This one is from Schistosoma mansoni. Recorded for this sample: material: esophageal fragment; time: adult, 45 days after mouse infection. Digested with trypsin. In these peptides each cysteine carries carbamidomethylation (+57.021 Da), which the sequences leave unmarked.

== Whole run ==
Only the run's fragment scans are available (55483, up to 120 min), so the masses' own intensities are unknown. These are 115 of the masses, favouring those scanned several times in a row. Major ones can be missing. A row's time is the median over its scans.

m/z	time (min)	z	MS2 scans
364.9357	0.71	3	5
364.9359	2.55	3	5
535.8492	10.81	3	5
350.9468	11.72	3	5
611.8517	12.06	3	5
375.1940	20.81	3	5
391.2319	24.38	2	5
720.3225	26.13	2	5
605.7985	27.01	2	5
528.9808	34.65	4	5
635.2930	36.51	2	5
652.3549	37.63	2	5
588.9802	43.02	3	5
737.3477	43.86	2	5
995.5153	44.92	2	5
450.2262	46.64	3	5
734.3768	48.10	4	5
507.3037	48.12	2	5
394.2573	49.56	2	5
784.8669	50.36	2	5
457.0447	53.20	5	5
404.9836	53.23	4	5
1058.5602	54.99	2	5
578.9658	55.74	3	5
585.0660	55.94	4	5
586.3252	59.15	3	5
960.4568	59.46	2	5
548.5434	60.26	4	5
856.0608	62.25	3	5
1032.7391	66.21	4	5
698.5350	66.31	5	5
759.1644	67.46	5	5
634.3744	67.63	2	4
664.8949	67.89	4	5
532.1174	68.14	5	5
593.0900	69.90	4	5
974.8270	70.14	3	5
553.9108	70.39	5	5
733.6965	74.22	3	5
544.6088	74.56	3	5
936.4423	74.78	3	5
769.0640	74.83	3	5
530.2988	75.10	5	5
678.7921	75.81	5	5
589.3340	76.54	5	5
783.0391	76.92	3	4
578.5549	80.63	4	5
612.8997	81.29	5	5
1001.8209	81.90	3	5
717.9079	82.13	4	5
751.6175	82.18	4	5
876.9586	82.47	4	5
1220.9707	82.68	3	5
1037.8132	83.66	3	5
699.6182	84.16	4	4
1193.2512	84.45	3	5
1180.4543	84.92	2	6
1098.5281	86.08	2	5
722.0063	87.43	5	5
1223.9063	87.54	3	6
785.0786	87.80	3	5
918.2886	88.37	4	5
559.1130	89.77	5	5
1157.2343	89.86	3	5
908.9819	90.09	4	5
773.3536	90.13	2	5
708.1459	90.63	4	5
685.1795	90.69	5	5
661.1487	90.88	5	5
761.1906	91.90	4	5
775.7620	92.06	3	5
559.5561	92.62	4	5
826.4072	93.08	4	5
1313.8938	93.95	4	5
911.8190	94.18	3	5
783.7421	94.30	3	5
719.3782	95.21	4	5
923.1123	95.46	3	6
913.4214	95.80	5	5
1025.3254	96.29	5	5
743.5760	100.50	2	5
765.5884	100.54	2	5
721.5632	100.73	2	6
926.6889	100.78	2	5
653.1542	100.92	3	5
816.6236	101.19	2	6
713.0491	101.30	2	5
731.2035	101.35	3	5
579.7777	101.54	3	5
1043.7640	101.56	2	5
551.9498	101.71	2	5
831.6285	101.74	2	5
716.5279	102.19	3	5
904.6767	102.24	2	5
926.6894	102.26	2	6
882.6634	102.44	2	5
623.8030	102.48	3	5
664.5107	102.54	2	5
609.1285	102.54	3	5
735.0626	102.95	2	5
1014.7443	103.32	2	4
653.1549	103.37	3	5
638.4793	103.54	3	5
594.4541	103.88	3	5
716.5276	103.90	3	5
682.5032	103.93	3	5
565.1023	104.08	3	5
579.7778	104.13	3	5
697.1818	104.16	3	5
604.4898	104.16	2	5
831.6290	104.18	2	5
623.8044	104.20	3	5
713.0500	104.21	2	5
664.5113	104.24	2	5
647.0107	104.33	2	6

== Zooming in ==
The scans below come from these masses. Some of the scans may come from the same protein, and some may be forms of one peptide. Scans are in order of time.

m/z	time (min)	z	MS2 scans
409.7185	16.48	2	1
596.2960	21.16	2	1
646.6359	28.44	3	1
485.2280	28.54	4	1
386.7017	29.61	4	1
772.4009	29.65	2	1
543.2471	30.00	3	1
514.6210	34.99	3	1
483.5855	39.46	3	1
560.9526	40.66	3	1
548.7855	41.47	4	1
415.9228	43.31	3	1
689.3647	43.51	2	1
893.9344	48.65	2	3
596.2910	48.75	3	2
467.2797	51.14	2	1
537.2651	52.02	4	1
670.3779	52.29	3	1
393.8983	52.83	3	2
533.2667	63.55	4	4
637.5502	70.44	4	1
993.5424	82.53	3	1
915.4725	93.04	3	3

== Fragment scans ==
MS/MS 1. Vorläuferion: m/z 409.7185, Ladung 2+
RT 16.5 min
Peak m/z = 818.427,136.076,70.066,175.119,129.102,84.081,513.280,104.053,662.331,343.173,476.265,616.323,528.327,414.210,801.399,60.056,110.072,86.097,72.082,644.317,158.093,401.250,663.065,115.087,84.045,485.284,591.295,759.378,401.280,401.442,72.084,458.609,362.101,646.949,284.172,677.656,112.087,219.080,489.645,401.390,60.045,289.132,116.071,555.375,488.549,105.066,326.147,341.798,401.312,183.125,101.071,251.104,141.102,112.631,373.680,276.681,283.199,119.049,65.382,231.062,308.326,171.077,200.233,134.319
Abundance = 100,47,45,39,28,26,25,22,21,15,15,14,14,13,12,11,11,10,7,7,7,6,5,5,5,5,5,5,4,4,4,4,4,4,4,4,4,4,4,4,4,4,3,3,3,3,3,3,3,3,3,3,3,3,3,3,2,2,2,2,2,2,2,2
Suggested sequence: RADAVMR (almost certain, 99%)
Source protein: EF-hand domain-containing protein (A0A5K4FCA5)
What each peak is: 818.427 = p; 175.119 = y1; 513.280 = b5; 104.053 = immonium M; 662.331 = y6; 343.173 = b3; 476.265 = y4; 616.323 = a6; 414.210 = b4; 72.082 = immonium V; 644.317 = b6; 158.093 = y1-NH3; 485.284 = a5; 591.295 = y5; 112.087 = immonium R-NH3; 289.132 = y2-NH3; 326.147 = b3-NH3

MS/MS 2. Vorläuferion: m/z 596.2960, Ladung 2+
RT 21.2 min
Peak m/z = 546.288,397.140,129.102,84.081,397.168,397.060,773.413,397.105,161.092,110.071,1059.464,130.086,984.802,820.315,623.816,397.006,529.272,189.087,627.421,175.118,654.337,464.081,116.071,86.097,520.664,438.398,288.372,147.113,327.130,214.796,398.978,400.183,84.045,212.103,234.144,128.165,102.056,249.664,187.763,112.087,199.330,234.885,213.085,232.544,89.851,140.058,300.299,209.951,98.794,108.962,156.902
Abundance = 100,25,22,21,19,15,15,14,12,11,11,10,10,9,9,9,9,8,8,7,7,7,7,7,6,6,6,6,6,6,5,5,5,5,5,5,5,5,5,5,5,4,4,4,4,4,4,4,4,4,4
Suggested sequence: TSTENIPNTSK (almost certain, 99%)
Source protein: WD_REPEATS_REGION domain-containing protein (A0A5K4EZK6)
What each peak is: 546.288 = y5; 129.102 = y1-H2O; 84.081 = immonium K-NH3; 773.413 = y7; 161.092 = a2; 130.086 = y1-NH3; 189.087 = b2; 86.097 = immonium L/I; 147.113 = y1; 400.183 = int. PNTS; 84.045 = immonium E-H2O; 234.144 = y2; 102.056 = immonium E

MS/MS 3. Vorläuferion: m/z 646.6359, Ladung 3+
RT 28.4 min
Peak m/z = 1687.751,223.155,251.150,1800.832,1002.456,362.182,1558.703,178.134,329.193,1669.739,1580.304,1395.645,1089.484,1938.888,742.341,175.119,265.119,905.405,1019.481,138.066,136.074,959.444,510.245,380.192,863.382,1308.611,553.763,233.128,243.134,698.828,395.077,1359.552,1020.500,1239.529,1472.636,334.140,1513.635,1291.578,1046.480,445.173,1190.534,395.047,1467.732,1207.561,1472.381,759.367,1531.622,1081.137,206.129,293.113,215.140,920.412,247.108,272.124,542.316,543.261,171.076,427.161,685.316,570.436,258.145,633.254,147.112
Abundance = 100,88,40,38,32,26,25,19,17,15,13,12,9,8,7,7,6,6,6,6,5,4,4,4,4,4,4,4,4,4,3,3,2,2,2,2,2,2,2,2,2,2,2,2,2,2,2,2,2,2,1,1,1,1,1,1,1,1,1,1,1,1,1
Suggested sequence: HIEYSTTSPYGCGRPGR (almost certain, 99%)
Source protein: Small ribosomal subunit protein uS4 (G4VTQ8)
What each peak is: 1687.751 = y15; 223.155 = a2; 251.150 = b2; 1800.832 = y16; 1002.456 = y9-NH3; 362.182 = b3-H2O; 1558.703 = y14; 329.193 = y3; 1669.739 = y15-H2O; 1395.645 = y13; 1089.484 = y10-NH3; 742.341 = y7-NH3; 175.119 = y1; 265.119 = int. EY-CO; 905.405 = y8-NH3; 1019.481 = y9; 136.074 = immonium Y; 510.245 = y9²⁺; 380.192 = b3; 1308.611 = y12; 553.763 = y10²⁺; 243.134 = int. IE; 1291.578 = y12-NH3; 1190.534 = y11-NH3; 1207.561 = y11; 759.367 = y7; 293.113 = int. EY; 215.140 = int. IE-CO; 542.316 = y5; 543.261 = b4; 685.316 = y6-NH3

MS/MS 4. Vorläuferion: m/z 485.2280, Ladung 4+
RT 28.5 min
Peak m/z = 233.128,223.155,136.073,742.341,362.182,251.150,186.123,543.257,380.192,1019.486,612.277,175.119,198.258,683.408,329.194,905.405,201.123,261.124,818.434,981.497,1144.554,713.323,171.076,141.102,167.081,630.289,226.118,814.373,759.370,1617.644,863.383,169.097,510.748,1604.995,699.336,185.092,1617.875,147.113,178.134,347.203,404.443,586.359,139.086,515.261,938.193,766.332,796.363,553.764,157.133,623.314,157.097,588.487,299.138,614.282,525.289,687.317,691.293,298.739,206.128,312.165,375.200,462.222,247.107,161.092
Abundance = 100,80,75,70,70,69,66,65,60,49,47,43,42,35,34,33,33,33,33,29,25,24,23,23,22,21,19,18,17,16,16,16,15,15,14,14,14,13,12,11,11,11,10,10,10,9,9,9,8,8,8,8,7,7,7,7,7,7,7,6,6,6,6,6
The same neutral mass as scan 3, at another charge and at about the same time. The peaks in common include scan 3's b2, b3, b4, y1, y3, y7, y9 and y10²⁺.
Suggested sequence: HIEYSTTSPYGCGRPGR (almost certain, 99%)
Source protein: Small ribosomal subunit protein uS4 (G4VTQ8)
What each peak is: 233.128 = int. PY-CO; 223.155 = a2; 136.073 = immonium Y; 742.341 = y7-NH3; 362.182 = b3-H2O; 251.150 = b2; 543.257 = b4; 380.192 = b3; 1019.486 = y9; 612.277 = b5-H2O; 175.119 = y1; 329.194 = y3; 905.405 = y8-NH3; 261.124 = int. PY; 713.323 = b6-H2O; 167.081 = int. SP-H2O; 630.289 = b5; 814.373 = b7-H2O; 759.370 = y7; 185.092 = int. SP; 515.261 = a4; 553.764 = y10²⁺; 157.097 = int. SP-CO; 525.289 = y5-NH3; 312.165 = y3-NH3

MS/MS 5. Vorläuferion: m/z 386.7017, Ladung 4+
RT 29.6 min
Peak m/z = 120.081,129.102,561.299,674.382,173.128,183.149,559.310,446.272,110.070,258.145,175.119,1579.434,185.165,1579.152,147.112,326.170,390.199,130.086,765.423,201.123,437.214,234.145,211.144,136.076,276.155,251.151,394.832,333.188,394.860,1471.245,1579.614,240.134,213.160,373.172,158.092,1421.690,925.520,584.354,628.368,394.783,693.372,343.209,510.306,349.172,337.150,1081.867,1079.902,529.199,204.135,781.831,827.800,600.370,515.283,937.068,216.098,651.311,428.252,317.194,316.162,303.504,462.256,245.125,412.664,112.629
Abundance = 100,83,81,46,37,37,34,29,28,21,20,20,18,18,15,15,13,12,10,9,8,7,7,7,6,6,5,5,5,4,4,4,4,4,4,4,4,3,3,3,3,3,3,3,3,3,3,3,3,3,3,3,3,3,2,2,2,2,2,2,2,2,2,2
Suggested sequence: SLKGELHQNFNEK (almost certain, 99%)
Source protein: EF-hand domain-containing protein (A0A5K4FCA5)
What each peak is: 120.081 = immonium F; 129.102 = y1-H2O; 173.128 = a2; 110.070 = immonium H; 258.145 = b5²⁺; 147.112 = y1; 390.199 = y3; 130.086 = y1-NH3; 765.423 = b7; 201.123 = b2; 437.214 = int. GELH; 276.155 = y2; 373.172 = y3-NH3; 628.368 = b6; 600.370 = a6; 515.283 = b5; 651.311 = y5; 428.252 = int. LKGE

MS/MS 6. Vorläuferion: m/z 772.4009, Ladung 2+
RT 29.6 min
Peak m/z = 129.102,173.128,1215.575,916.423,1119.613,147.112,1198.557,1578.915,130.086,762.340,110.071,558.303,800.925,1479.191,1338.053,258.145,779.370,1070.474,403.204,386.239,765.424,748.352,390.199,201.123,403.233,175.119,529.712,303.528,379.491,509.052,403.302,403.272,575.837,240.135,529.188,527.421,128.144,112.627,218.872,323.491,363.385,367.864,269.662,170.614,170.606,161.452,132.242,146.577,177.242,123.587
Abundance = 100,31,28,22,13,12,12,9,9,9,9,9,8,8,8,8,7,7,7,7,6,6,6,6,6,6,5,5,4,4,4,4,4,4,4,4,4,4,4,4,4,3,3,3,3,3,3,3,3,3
Same neutral mass as scan 5, at another charge and at about the same time. Recurring here: that scan's b2, b7, y1 and y3.
Suggested sequence: SLKGELHQNFNEK (almost certain, 99%)
Source protein: EF-hand domain-containing protein (A0A5K4FCA5)
What each peak is: 129.102 = y1-H2O; 173.128 = a2; 1215.575 = y10; 916.423 = y7; 147.112 = y1; 1198.557 = y10-NH3; 130.086 = y1-NH3; 762.340 = y6-NH3; 110.071 = immonium H; 258.145 = y2-H2O; 779.370 = y6; 386.239 = b4; 765.424 = b7; 390.199 = y3; 201.123 = b2

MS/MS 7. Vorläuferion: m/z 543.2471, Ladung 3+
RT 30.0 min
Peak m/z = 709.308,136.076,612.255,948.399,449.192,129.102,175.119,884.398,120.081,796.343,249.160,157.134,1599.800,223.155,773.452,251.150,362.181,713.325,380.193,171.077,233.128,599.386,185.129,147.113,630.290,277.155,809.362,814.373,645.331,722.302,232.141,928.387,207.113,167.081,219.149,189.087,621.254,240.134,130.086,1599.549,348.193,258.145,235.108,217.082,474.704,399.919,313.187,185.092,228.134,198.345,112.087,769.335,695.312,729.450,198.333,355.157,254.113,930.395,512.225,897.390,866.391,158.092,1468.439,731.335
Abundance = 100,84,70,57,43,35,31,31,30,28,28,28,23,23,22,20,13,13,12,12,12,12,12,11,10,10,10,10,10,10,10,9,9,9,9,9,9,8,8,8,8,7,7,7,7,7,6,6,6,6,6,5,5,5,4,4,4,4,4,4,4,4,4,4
Against scan 4, the neutral mass is about 310.16 Da lighter. Recurring here: that scan's b2, b3, b5 and y1. Moved by the same mass: scan 4's y9 to 709.308 (y6 here).
Suggested sequence: HIEYSTTSPYGCGR (highly likely, 90%)
Source protein: Small ribosomal subunit protein uS4 (G4VTQ8)
What each peak is: 709.308 = y6; 136.076 = immonium Y; 612.255 = y5; 449.192 = y4; 175.119 = y1; 796.343 = y7; 223.155 = a2; 251.150 = b2; 362.181 = b3-H2O; 713.325 = b6-H2O; 380.193 = b3; 171.077 = int. ST-H2O; 630.290 = b5; 814.373 = b7-H2O; 232.141 = y2; 167.081 = int. SP-H2O; 189.087 = int. ST; 185.092 = int. SP; 112.087 = immonium R-NH3; 355.157 = y6²⁺; 897.390 = y8; 158.092 = y1-NH3; 731.335 = b6

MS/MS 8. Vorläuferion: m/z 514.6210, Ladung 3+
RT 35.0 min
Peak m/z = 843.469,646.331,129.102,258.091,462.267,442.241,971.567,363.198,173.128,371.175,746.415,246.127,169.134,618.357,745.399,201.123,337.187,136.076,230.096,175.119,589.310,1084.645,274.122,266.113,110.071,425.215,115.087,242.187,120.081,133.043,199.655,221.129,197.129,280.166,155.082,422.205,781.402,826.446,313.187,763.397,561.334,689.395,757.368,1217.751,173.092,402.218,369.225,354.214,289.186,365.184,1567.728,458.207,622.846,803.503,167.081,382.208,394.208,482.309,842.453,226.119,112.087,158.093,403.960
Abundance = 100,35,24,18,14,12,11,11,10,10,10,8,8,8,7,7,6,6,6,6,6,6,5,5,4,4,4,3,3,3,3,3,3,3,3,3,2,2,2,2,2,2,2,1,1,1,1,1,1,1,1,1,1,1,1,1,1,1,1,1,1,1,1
Suggested sequence: ISPCLKPGAGVVTSR (almost certain, 99%)
Source protein: Acetyl-CoA hydrolase (G4V5J1)
What each peak is: 843.469 = y9; 258.091 = int. PC; 462.267 = y4; 971.567 = y10; 363.198 = y3; 173.128 = a2; 371.175 = int. PCL; 746.415 = y8; 246.127 = int. CL-CO; 618.357 = y6; 201.123 = b2; 230.096 = int. PC-CO; 175.119 = y1; 1084.645 = y11; 274.122 = int. CL; 242.187 = int. LK; 133.043 = immonium C(cam); 280.166 = b3-H2O; 155.082 = int. PG; 826.446 = y9-NH3; 561.334 = y5; 689.395 = y7; 402.218 = int. CLK; 354.214 = int. KPGA; 458.207 = b4; 622.846 = y12²⁺; 382.208 = int. PGAGV; 226.119 = int. PGA; 112.087 = immonium R-NH3; 158.093 = y1-NH3

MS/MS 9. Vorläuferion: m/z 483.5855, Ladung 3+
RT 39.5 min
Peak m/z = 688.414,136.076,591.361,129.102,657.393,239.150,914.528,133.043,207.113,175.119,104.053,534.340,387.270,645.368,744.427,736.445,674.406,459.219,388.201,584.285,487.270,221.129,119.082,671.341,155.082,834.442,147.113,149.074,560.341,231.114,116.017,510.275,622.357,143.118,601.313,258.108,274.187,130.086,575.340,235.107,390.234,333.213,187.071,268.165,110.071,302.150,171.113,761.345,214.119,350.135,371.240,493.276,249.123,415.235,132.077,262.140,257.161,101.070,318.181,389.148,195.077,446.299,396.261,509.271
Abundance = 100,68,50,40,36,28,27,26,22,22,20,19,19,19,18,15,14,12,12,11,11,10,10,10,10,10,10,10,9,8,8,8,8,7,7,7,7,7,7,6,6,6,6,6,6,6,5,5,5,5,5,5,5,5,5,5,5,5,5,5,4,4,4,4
Suggested sequence: KQMVNCPGFLVR (highly likely, 90%)
Source protein: Small ribosomal subunit protein uS4 (G4VTQ8)
What each peak is: 688.414 = y6; 591.361 = y5; 239.150 = b2-H2O; 133.043 = immonium C(cam); 175.119 = y1; 104.053 = immonium M; 534.340 = y4; 387.270 = y3; 388.201 = b3; 584.285 = b5-NH3; 487.270 = b4; 601.313 = b5; 274.187 = y2; 302.150 = int. PGF; 761.345 = b6; 415.235 = int. PGFL; 257.161 = b2; 101.070 = immonium Q; 318.181 = int. GFL

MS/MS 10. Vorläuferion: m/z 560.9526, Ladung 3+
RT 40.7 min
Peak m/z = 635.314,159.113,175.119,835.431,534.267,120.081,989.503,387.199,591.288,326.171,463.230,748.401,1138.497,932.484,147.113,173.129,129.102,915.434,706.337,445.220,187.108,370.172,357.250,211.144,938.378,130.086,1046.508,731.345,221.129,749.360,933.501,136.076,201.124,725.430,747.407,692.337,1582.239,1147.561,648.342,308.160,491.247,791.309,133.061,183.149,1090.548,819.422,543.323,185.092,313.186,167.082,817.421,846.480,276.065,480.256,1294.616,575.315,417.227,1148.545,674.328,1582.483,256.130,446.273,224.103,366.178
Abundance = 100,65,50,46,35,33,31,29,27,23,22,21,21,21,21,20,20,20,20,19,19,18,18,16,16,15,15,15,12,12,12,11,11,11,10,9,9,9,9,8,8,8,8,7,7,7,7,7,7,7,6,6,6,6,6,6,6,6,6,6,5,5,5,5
Suggested sequence: SVSLFTGSNCRDPIK (almost certain, 99%)
Source protein: Acetyl-CoA hydrolase (G4V5J1)
What each peak is: 159.113 = a2; 120.081 = immonium F; 326.171 = int. DPI; 147.113 = y1; 129.102 = y1-H2O; 187.108 = b2; 357.250 = y3; 130.086 = y1-NH3; 1046.508 = y9; 1147.561 = y10; 1294.616 = y11; 256.130 = b3-H2O

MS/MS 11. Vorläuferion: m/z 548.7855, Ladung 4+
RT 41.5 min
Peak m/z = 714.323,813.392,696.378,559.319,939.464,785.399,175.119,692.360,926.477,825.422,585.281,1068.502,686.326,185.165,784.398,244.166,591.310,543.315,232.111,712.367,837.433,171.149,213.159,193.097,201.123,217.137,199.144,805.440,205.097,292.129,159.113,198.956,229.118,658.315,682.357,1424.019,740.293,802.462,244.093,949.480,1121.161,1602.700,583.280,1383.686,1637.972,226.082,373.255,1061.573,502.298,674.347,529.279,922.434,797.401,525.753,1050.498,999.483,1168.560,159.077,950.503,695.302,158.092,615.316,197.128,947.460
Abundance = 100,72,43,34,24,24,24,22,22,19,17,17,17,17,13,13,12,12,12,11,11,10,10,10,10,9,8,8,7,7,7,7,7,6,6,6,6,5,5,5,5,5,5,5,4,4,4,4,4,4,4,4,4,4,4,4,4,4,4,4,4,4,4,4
Suggested sequence: MARPEEVLVVENEHGEVVR (almost certain, 99%)
Source protein: Exportin-1 (A0A3Q0KKU4)
What each peak is: 714.323 = b6; 813.392 = b7; 696.378 = y6; 559.319 = y5; 939.464 = y8; 785.399 = a7; 175.119 = y1; 926.477 = b8; 825.422 = y7; 585.281 = b5; 1068.502 = y9; 686.326 = a6; 185.165 = int. VL-CO; 171.149 = int. VV-CO; 213.159 = int. VL; 201.123 = int. EV-CO; 199.144 = int. VV; 229.118 = int. EV; 244.093 = int. EN; 226.082 = int. EN-H2O; 373.255 = y3; 502.298 = y4; 922.434 = y8-NH3; 525.753 = y9-H2O²⁺; 1050.498 = y9-H2O; 158.092 = y1-NH3

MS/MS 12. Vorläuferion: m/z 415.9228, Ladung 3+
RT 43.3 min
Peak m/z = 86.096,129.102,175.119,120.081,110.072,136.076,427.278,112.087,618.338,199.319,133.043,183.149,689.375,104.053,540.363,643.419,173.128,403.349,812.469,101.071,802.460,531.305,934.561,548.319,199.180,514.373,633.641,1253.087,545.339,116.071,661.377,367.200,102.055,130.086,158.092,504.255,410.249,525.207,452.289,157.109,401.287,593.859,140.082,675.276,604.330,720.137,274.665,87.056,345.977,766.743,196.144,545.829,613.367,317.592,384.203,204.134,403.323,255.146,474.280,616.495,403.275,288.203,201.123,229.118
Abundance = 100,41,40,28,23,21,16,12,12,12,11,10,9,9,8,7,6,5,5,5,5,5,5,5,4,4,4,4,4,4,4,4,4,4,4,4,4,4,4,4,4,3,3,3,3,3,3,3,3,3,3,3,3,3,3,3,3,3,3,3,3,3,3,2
Suggested sequence: RLFGGSALLRR (almost certain, 99%)
Source protein: Small ribosomal subunit protein uS4 (G4VTQ8)
What each peak is: 86.096 = immonium L/I; 175.119 = y1; 120.081 = immonium F; 427.278 = y3-NH3; 112.087 = immonium R-NH3; 618.338 = b6; 689.375 = b7; 540.363 = y4-NH3; 812.469 = y8-NH3; 802.460 = b8; 531.305 = b5; 661.377 = a7; 158.092 = y1-NH3; 410.249 = p-NH3³⁺; 157.109 = y1-H2O; 474.280 = b4

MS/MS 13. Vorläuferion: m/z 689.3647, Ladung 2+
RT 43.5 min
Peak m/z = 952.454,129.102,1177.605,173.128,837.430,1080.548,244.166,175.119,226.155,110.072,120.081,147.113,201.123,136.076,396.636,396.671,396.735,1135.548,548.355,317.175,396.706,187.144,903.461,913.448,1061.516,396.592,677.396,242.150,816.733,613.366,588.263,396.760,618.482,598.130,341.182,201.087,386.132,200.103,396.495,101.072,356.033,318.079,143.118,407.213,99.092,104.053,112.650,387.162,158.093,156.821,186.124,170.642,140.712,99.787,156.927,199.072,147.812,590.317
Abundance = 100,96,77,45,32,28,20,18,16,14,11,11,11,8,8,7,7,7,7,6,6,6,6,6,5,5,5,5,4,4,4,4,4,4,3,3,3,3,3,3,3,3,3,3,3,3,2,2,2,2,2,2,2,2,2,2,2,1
Suggested sequence: SIPKDCELIFR (almost certain, 99%)
Source protein: EF-hand domain-containing protein (A0A5K4FCA5)
What each peak is: 952.454 = y7; 1177.605 = y9; 173.128 = a2; 837.430 = y6; 1080.548 = y8; 175.119 = y1; 226.155 = int. PK; 120.081 = immonium F; 201.123 = b2; 548.355 = y4; 677.396 = y5; 341.182 = int. PKD; 158.093 = y1-NH3

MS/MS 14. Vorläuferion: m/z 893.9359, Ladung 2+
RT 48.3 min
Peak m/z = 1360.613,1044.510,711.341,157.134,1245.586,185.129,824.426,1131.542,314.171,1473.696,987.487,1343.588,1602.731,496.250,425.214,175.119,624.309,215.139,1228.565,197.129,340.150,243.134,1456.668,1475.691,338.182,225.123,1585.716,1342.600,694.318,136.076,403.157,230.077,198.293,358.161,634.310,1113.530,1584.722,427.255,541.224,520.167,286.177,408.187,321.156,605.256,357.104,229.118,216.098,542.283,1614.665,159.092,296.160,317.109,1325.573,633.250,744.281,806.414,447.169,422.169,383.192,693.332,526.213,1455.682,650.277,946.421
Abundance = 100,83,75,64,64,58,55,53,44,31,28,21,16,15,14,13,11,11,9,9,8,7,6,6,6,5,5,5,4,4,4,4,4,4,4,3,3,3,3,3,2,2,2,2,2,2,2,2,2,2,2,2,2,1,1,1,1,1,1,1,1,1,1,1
Suggested sequence: AIEIDNSGYISQASYR (almost certain, 99%)
Source protein: EF-hand domain-containing protein (A0A5K4FCA5)
What each peak is: 1360.613 = y12; 1044.510 = y9; 711.341 = y6; 157.134 = a2; 1245.586 = y11; 185.129 = b2; 824.426 = y7; 1131.542 = y10; 314.171 = b3; 1473.696 = y13; 987.487 = y8; 1343.588 = y12-NH3; 1602.731 = y14; 496.250 = y4; 425.214 = y3; 175.119 = y1; 624.309 = y5; 215.139 = int. IE-CO; 1228.565 = y11-NH3; 340.150 = int. EID-H2O; 243.134 = int. IE; 1456.668 = y13-NH3; 338.182 = y2; 225.123 = int. IE-H2O; 1585.716 = y14-NH3; 1342.600 = y12-H2O; 694.318 = y6-NH3; 136.076 = immonium Y; 230.077 = int. DN; 358.161 = int. EID; 1113.530 = y10-H2O; 1584.722 = y14-H2O; 427.255 = b4; 286.177 = a3; 408.187 = y3-NH3; 321.156 = y2-NH3; 229.118 = int. ID; 216.098 = int. SQ; 542.283 = b5; 296.160 = b3-H2O; 317.109 = int. DNS; 806.414 = y7-H2O; 422.169 = int. NSGY; 693.332 = y6-H2O; 1455.682 = y13-H2O; 946.421 = b9-NH3

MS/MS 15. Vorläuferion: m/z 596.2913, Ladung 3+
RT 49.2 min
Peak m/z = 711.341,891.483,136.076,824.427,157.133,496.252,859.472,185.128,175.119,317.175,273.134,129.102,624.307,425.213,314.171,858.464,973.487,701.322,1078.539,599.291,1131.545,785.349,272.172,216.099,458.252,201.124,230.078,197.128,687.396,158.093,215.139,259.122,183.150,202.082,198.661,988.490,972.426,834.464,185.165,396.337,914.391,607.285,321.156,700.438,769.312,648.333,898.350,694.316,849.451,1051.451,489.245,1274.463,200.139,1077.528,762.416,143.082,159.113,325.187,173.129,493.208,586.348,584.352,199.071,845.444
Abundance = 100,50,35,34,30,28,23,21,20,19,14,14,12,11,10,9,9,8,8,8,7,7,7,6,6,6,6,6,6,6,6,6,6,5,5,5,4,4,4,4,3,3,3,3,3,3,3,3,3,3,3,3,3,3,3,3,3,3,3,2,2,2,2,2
Same neutral mass as scan 14, at another charge. The peaks in common include scan 14's b3, y1, y3, y4, y5, y6, y7 and y10.
Suggested sequence: AIEIDNSGYISQASYR (almost certain, 99%)
Source protein: EF-hand domain-containing protein (A0A5K4FCA5)
What each peak is: 711.341 = y6; 136.076 = immonium Y; 824.427 = y7; 157.133 = a2; 496.252 = y4; 185.128 = b2; 175.119 = y1; 624.307 = y5; 425.213 = y3; 314.171 = b3; 1131.545 = y10; 216.099 = int. SQ; 201.124 = int. IS; 230.078 = int. DN; 158.093 = y1-NH3; 202.082 = int. NS; 607.285 = y5-NH3; 321.156 = y2-NH3; 694.316 = y6-NH3; 173.129 = int. IS-CO

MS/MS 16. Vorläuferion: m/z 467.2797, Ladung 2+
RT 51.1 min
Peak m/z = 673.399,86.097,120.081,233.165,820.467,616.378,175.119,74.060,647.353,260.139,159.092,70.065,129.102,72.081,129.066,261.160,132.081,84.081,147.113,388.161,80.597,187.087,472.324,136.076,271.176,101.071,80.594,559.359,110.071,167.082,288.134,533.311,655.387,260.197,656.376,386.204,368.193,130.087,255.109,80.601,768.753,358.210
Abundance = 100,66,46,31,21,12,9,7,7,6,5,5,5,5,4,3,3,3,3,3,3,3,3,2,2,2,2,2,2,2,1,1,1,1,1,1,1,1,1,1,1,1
Suggested sequence: LFGGSALLR (almost certain, 99%)
Source protein: Small ribosomal subunit protein uS4 (G4VTQ8)
What each peak is: 673.399 = y7; 86.097 = immonium L/I; 120.081 = immonium F; 233.165 = a2; 820.467 = y8; 616.378 = y6; 175.119 = y1; 261.160 = b2; 472.324 = y4; 271.176 = y2-NH3; 559.359 = y5; 655.387 = y7-H2O; 656.376 = y7-NH3

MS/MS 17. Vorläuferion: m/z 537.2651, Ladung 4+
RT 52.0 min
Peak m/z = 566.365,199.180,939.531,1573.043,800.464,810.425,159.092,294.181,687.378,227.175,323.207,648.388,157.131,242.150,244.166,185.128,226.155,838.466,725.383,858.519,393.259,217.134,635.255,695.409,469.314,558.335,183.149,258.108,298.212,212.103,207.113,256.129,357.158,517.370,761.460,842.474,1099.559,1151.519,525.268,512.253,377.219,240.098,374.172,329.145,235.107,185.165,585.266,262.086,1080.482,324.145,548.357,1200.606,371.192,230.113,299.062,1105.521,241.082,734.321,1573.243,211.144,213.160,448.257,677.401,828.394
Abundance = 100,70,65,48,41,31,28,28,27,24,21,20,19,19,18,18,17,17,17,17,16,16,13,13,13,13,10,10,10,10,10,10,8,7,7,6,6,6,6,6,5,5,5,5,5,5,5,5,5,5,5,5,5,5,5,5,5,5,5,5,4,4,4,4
Suggested sequence: ILQEAWHVGRDEAEAM(ox)FK (about even, 60%)
Source protein: EF-hand domain-containing protein (A0A5K4FCA5), if the peptide is right
What each peak is: 199.180 = a2; 159.092 = immonium W; 294.181 = y2; 227.175 = b2; 1151.519 = y10-H2O; 512.253 = y4; 377.219 = y3-CH4SO; 585.266 = y10²⁺; 1105.521 = y10-CH4SO; 448.257 = y4-CH4SO

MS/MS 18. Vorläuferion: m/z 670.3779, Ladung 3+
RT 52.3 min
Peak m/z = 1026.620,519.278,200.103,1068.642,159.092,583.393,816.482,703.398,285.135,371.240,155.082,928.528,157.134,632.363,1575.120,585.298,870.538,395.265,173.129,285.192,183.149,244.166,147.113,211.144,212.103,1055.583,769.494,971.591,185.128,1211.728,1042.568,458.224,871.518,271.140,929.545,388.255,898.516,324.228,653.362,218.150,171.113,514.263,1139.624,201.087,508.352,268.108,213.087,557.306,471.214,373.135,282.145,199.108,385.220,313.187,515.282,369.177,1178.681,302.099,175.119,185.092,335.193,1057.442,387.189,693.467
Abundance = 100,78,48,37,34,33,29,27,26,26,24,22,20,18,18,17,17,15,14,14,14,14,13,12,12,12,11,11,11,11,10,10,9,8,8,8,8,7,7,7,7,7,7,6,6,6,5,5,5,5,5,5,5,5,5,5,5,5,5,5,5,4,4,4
Suggested sequence: GAAIAEDGLGKPIIALPSSTK (almost certain, 99%)
Source protein: Acetyl-CoA hydrolase (G4V5J1)
What each peak is: 1026.620 = y10; 519.278 = y5; 200.103 = b3; 816.482 = y8; 703.398 = y7; 632.363 = y6; 395.265 = int. PIIA; 285.192 = a4; 147.113 = y1; 1211.728 = y12; 324.228 = int. PII; 508.352 = int. PIIAL; 373.135 = int. AEDG; 313.187 = b4; 302.099 = int. EDG; 335.193 = y3
Likely interfering peptide: GTLPTTSVPVVLR, charge 2, m/z 670.40; its peaks: 175.119 = y1; 583.393 = y5; 769.494 = y7; 870.538 = y8; 971.591 = y9; 1068.642 = y10

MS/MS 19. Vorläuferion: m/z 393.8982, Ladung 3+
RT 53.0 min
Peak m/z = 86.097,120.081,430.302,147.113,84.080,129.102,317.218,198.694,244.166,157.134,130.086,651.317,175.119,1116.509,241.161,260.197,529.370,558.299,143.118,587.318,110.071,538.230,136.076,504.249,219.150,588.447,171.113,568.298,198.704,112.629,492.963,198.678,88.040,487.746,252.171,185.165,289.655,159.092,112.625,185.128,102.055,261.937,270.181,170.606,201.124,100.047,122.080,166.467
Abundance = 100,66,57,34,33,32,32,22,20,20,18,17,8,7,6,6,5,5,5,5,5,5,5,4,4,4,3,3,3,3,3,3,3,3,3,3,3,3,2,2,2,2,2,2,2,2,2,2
Suggested sequence: M(ox)KLDFVLGLK (almost certain, 99%)
Source protein: Small ribosomal subunit protein uS4 (G4VTQ8)
What each peak is: 86.097 = immonium L/I; 120.081 = immonium F; 430.302 = y4; 147.113 = y1; 84.080 = immonium K-NH3; 129.102 = y1-H2O; 317.218 = y3; 130.086 = y1-NH3; 651.317 = b5; 260.197 = y2; 529.370 = y5; 143.118 = int. LG-CO; 587.318 = b5-CH4SO; 504.249 = b4; 171.113 = int. LG; 88.040 = immonium D; 270.181 = int. VLG

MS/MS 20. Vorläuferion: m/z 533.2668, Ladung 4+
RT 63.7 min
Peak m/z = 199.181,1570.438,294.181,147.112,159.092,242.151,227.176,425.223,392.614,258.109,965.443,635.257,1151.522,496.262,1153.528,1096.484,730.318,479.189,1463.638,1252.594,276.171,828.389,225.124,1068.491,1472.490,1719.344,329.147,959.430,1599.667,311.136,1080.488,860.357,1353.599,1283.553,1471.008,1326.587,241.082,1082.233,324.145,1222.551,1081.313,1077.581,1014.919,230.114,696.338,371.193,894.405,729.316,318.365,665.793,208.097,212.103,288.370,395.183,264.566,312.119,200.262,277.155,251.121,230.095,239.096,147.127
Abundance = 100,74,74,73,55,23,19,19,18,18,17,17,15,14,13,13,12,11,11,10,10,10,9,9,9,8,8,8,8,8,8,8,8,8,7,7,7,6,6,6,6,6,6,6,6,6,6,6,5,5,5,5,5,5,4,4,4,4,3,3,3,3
Suggested sequence: ILQEAWHVGRDEAEAMFK (highly likely, 90%)
Source protein: EF-hand domain-containing protein (A0A5K4FCA5)
What each peak is: 199.181 = a2; 294.181 = y2; 147.112 = y1; 159.092 = immonium W; 242.151 = int. LQ; 227.176 = b2; 425.223 = y3; 258.109 = int. QE; 496.262 = y4; 1153.528 = y10; 1252.594 = y11; 276.171 = y2-H2O; 329.147 = int. QEA; 311.136 = int. QEA-H2O; 324.145 = int. WH; 230.114 = int. QE-CO; 696.338 = y6; 371.193 = int. LQE; 395.183 = int. AWH; 277.155 = y2-NH3

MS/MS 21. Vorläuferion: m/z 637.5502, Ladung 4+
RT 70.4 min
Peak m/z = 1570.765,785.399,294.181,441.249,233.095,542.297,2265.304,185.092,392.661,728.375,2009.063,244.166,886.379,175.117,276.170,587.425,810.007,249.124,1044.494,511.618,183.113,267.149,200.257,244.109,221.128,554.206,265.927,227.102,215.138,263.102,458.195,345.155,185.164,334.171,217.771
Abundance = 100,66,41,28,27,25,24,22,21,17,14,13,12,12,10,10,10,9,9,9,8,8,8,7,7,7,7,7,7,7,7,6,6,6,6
Suggested sequence: EMINGEYRHEIDQFGWTFFK (highly likely, 90%)
Source protein: EF-hand domain-containing protein (A0A5K4FCA5)
What each peak is: 785.399 = y6; 294.181 = y2; 441.249 = y3; 233.095 = a2; 542.297 = y4; 728.375 = y5; 276.170 = y2-H2O; 221.128 = y3²⁺; 345.155 = int. GWT

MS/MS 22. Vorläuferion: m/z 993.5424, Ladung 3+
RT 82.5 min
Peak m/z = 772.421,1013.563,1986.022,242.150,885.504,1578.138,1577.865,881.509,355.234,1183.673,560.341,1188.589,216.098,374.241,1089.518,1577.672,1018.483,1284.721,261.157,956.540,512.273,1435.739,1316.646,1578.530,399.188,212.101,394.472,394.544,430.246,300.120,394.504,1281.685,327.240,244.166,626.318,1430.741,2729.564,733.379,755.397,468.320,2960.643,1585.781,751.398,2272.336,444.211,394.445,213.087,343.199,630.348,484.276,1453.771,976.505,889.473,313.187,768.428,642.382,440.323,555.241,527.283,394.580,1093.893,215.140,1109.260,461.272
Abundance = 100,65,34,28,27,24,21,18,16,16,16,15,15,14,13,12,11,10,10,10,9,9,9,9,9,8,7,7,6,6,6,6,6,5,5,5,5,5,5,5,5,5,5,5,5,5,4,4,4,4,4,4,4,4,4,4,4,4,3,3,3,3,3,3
Suggested sequence: IGALIADNLIDDGATLQTGIGAIPDSVLNK (almost certain, 99%)
Source protein: Acetyl-CoA hydrolase (G4V5J1)
What each peak is: 772.421 = y7; 1013.563 = y10; 242.150 = b3; 885.504 = y8; 881.509 = b9; 355.234 = b4; 1183.673 = y12; 560.341 = y5; 374.241 = y3; 1284.721 = y13; 261.157 = y2; 956.540 = y9; 512.273 = int. PDSVL; 1435.739 = b15-H2O; 399.188 = int. PDSV; 300.120 = int. PDS; 1281.685 = b13; 327.240 = a4; 626.318 = int. PDSVLN; 755.397 = y7-NH3; 468.320 = b5; 751.398 = b8-NH3; 213.087 = int. PD; 343.199 = int. TLQ; 1453.771 = b15; 768.428 = b8; 440.323 = a5; 215.140 = int. TL

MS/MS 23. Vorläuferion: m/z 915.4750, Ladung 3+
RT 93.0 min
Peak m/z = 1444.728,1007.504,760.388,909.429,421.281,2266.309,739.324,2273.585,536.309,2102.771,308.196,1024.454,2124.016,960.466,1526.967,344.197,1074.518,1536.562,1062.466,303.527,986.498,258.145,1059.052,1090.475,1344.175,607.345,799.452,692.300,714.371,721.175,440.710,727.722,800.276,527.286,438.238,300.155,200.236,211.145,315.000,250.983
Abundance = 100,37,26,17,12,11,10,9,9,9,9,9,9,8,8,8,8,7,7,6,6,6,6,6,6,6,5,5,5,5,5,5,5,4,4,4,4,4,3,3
Suggested sequence: TTDPVFVAENILPPLLDAVADDYQK (highly likely, 90%)
Source protein: Exportin-1 (A0A3Q0KKU4)
What each peak is: 1444.728 = y13; 760.388 = b7; 909.429 = y8; 421.281 = int. ILPP; 739.324 = y6; 536.309 = int. PPLLD; 308.196 = int. LPP; 1024.454 = y9; 960.466 = b9; 344.197 = int. PVF; 1074.518 = b10; 258.145 = y2-NH3; 607.345 = int. PPLLDA; 438.238 = y3; 300.155 = int. VAE; 211.145 = int. LP

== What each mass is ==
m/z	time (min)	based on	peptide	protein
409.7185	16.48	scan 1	RADAVMR	EF-hand domain-containing protein (A0A5K4FCA5)
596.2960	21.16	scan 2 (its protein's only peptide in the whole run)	TSTENIPNTSK	WD_REPEATS_REGION domain-containing protein (A0A5K4EZK6) (rests on one peptide)
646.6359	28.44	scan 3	HIEYSTTSPYGCGRPGR	Small ribosomal subunit protein uS4 (G4VTQ8)
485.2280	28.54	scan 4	HIEYSTTSPYGCGRPGR	Small ribosomal subunit protein uS4 (G4VTQ8)
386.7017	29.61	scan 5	SLKGELHQNFNEK	EF-hand domain-containing protein (A0A5K4FCA5)
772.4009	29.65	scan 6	SLKGELHQNFNEK	EF-hand domain-containing protein (A0A5K4FCA5)
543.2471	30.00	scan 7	HIEYSTTSPYGCGR	Small ribosomal subunit protein uS4 (G4VTQ8)
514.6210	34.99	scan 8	ISPCLKPGAGVVTSR	Acetyl-CoA hydrolase (G4V5J1)
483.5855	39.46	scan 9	KQMVNCPGFLVR	Small ribosomal subunit protein uS4 (G4VTQ8)
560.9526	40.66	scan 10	SVSLFTGSNCRDPIK	Acetyl-CoA hydrolase (G4V5J1)
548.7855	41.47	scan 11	MARPEEVLVVENEHGEVVR	Exportin-1 (A0A3Q0KKU4)
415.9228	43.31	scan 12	RLFGGSALLRR	Small ribosomal subunit protein uS4 (G4VTQ8)
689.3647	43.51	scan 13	SIPKDCELIFR	EF-hand domain-containing protein (A0A5K4FCA5)
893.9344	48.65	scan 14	AIEIDNSGYISQASYR	EF-hand domain-containing protein (A0A5K4FCA5)
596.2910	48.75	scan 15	AIEIDNSGYISQASYR	EF-hand domain-containing protein (A0A5K4FCA5)
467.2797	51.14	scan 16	LFGGSALLR	Small ribosomal subunit protein uS4 (G4VTQ8)
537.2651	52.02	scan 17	ILQEAWHVGRDEAEAM(ox)FK (uncertain)	EF-hand domain-containing protein (A0A5K4FCA5), if the peptide is right
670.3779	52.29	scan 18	GAAIAEDGLGKPIIALPSSTK	Acetyl-CoA hydrolase (G4V5J1)
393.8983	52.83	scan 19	M(ox)KLDFVLGLK	Small ribosomal subunit protein uS4 (G4VTQ8)
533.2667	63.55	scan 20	ILQEAWHVGRDEAEAMFK	EF-hand domain-containing protein (A0A5K4FCA5)
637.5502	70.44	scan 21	EMINGEYRHEIDQFGWTFFK	EF-hand domain-containing protein (A0A5K4FCA5)
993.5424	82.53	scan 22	IGALIADNLIDDGATLQTGIGAIPDSVLNK	Acetyl-CoA hydrolase (G4V5J1)
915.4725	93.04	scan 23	TTDPVFVAENILPPLLDAVADDYQK	Exportin-1 (A0A3Q0KKU4)

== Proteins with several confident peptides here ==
- Scans 1, 5, 6, 13, 14, 15, 20 and 21: 6 peptides of EF-hand domain-containing protein (A0A5K4FCA5). These scans cover residues 98-110, 141-151, 247-253 and 286-339 of its 386 residues. Scan 17 may belong here too.
- Scans 3, 4, 7, 9, 12, 16 and 19: 6 peptides of Small ribosomal subunit protein uS4 (G4VTQ8). These scans cover residues 69-79, 91-100, 138-149 and 155-171 of its 192 residues.
- Scans 8, 10, 18 and 22: 4 peptides of Acetyl-CoA hydrolase (G4V5J1). These scans cover residues 122-136, 243-272, 389-409 and 415-429 of its 483 residues.
- Scans 11 and 23: 2 peptides of Exportin-1 (A0A3Q0KKU4). These scans cover residues 422-440 and 764-788 of its 1075 residues.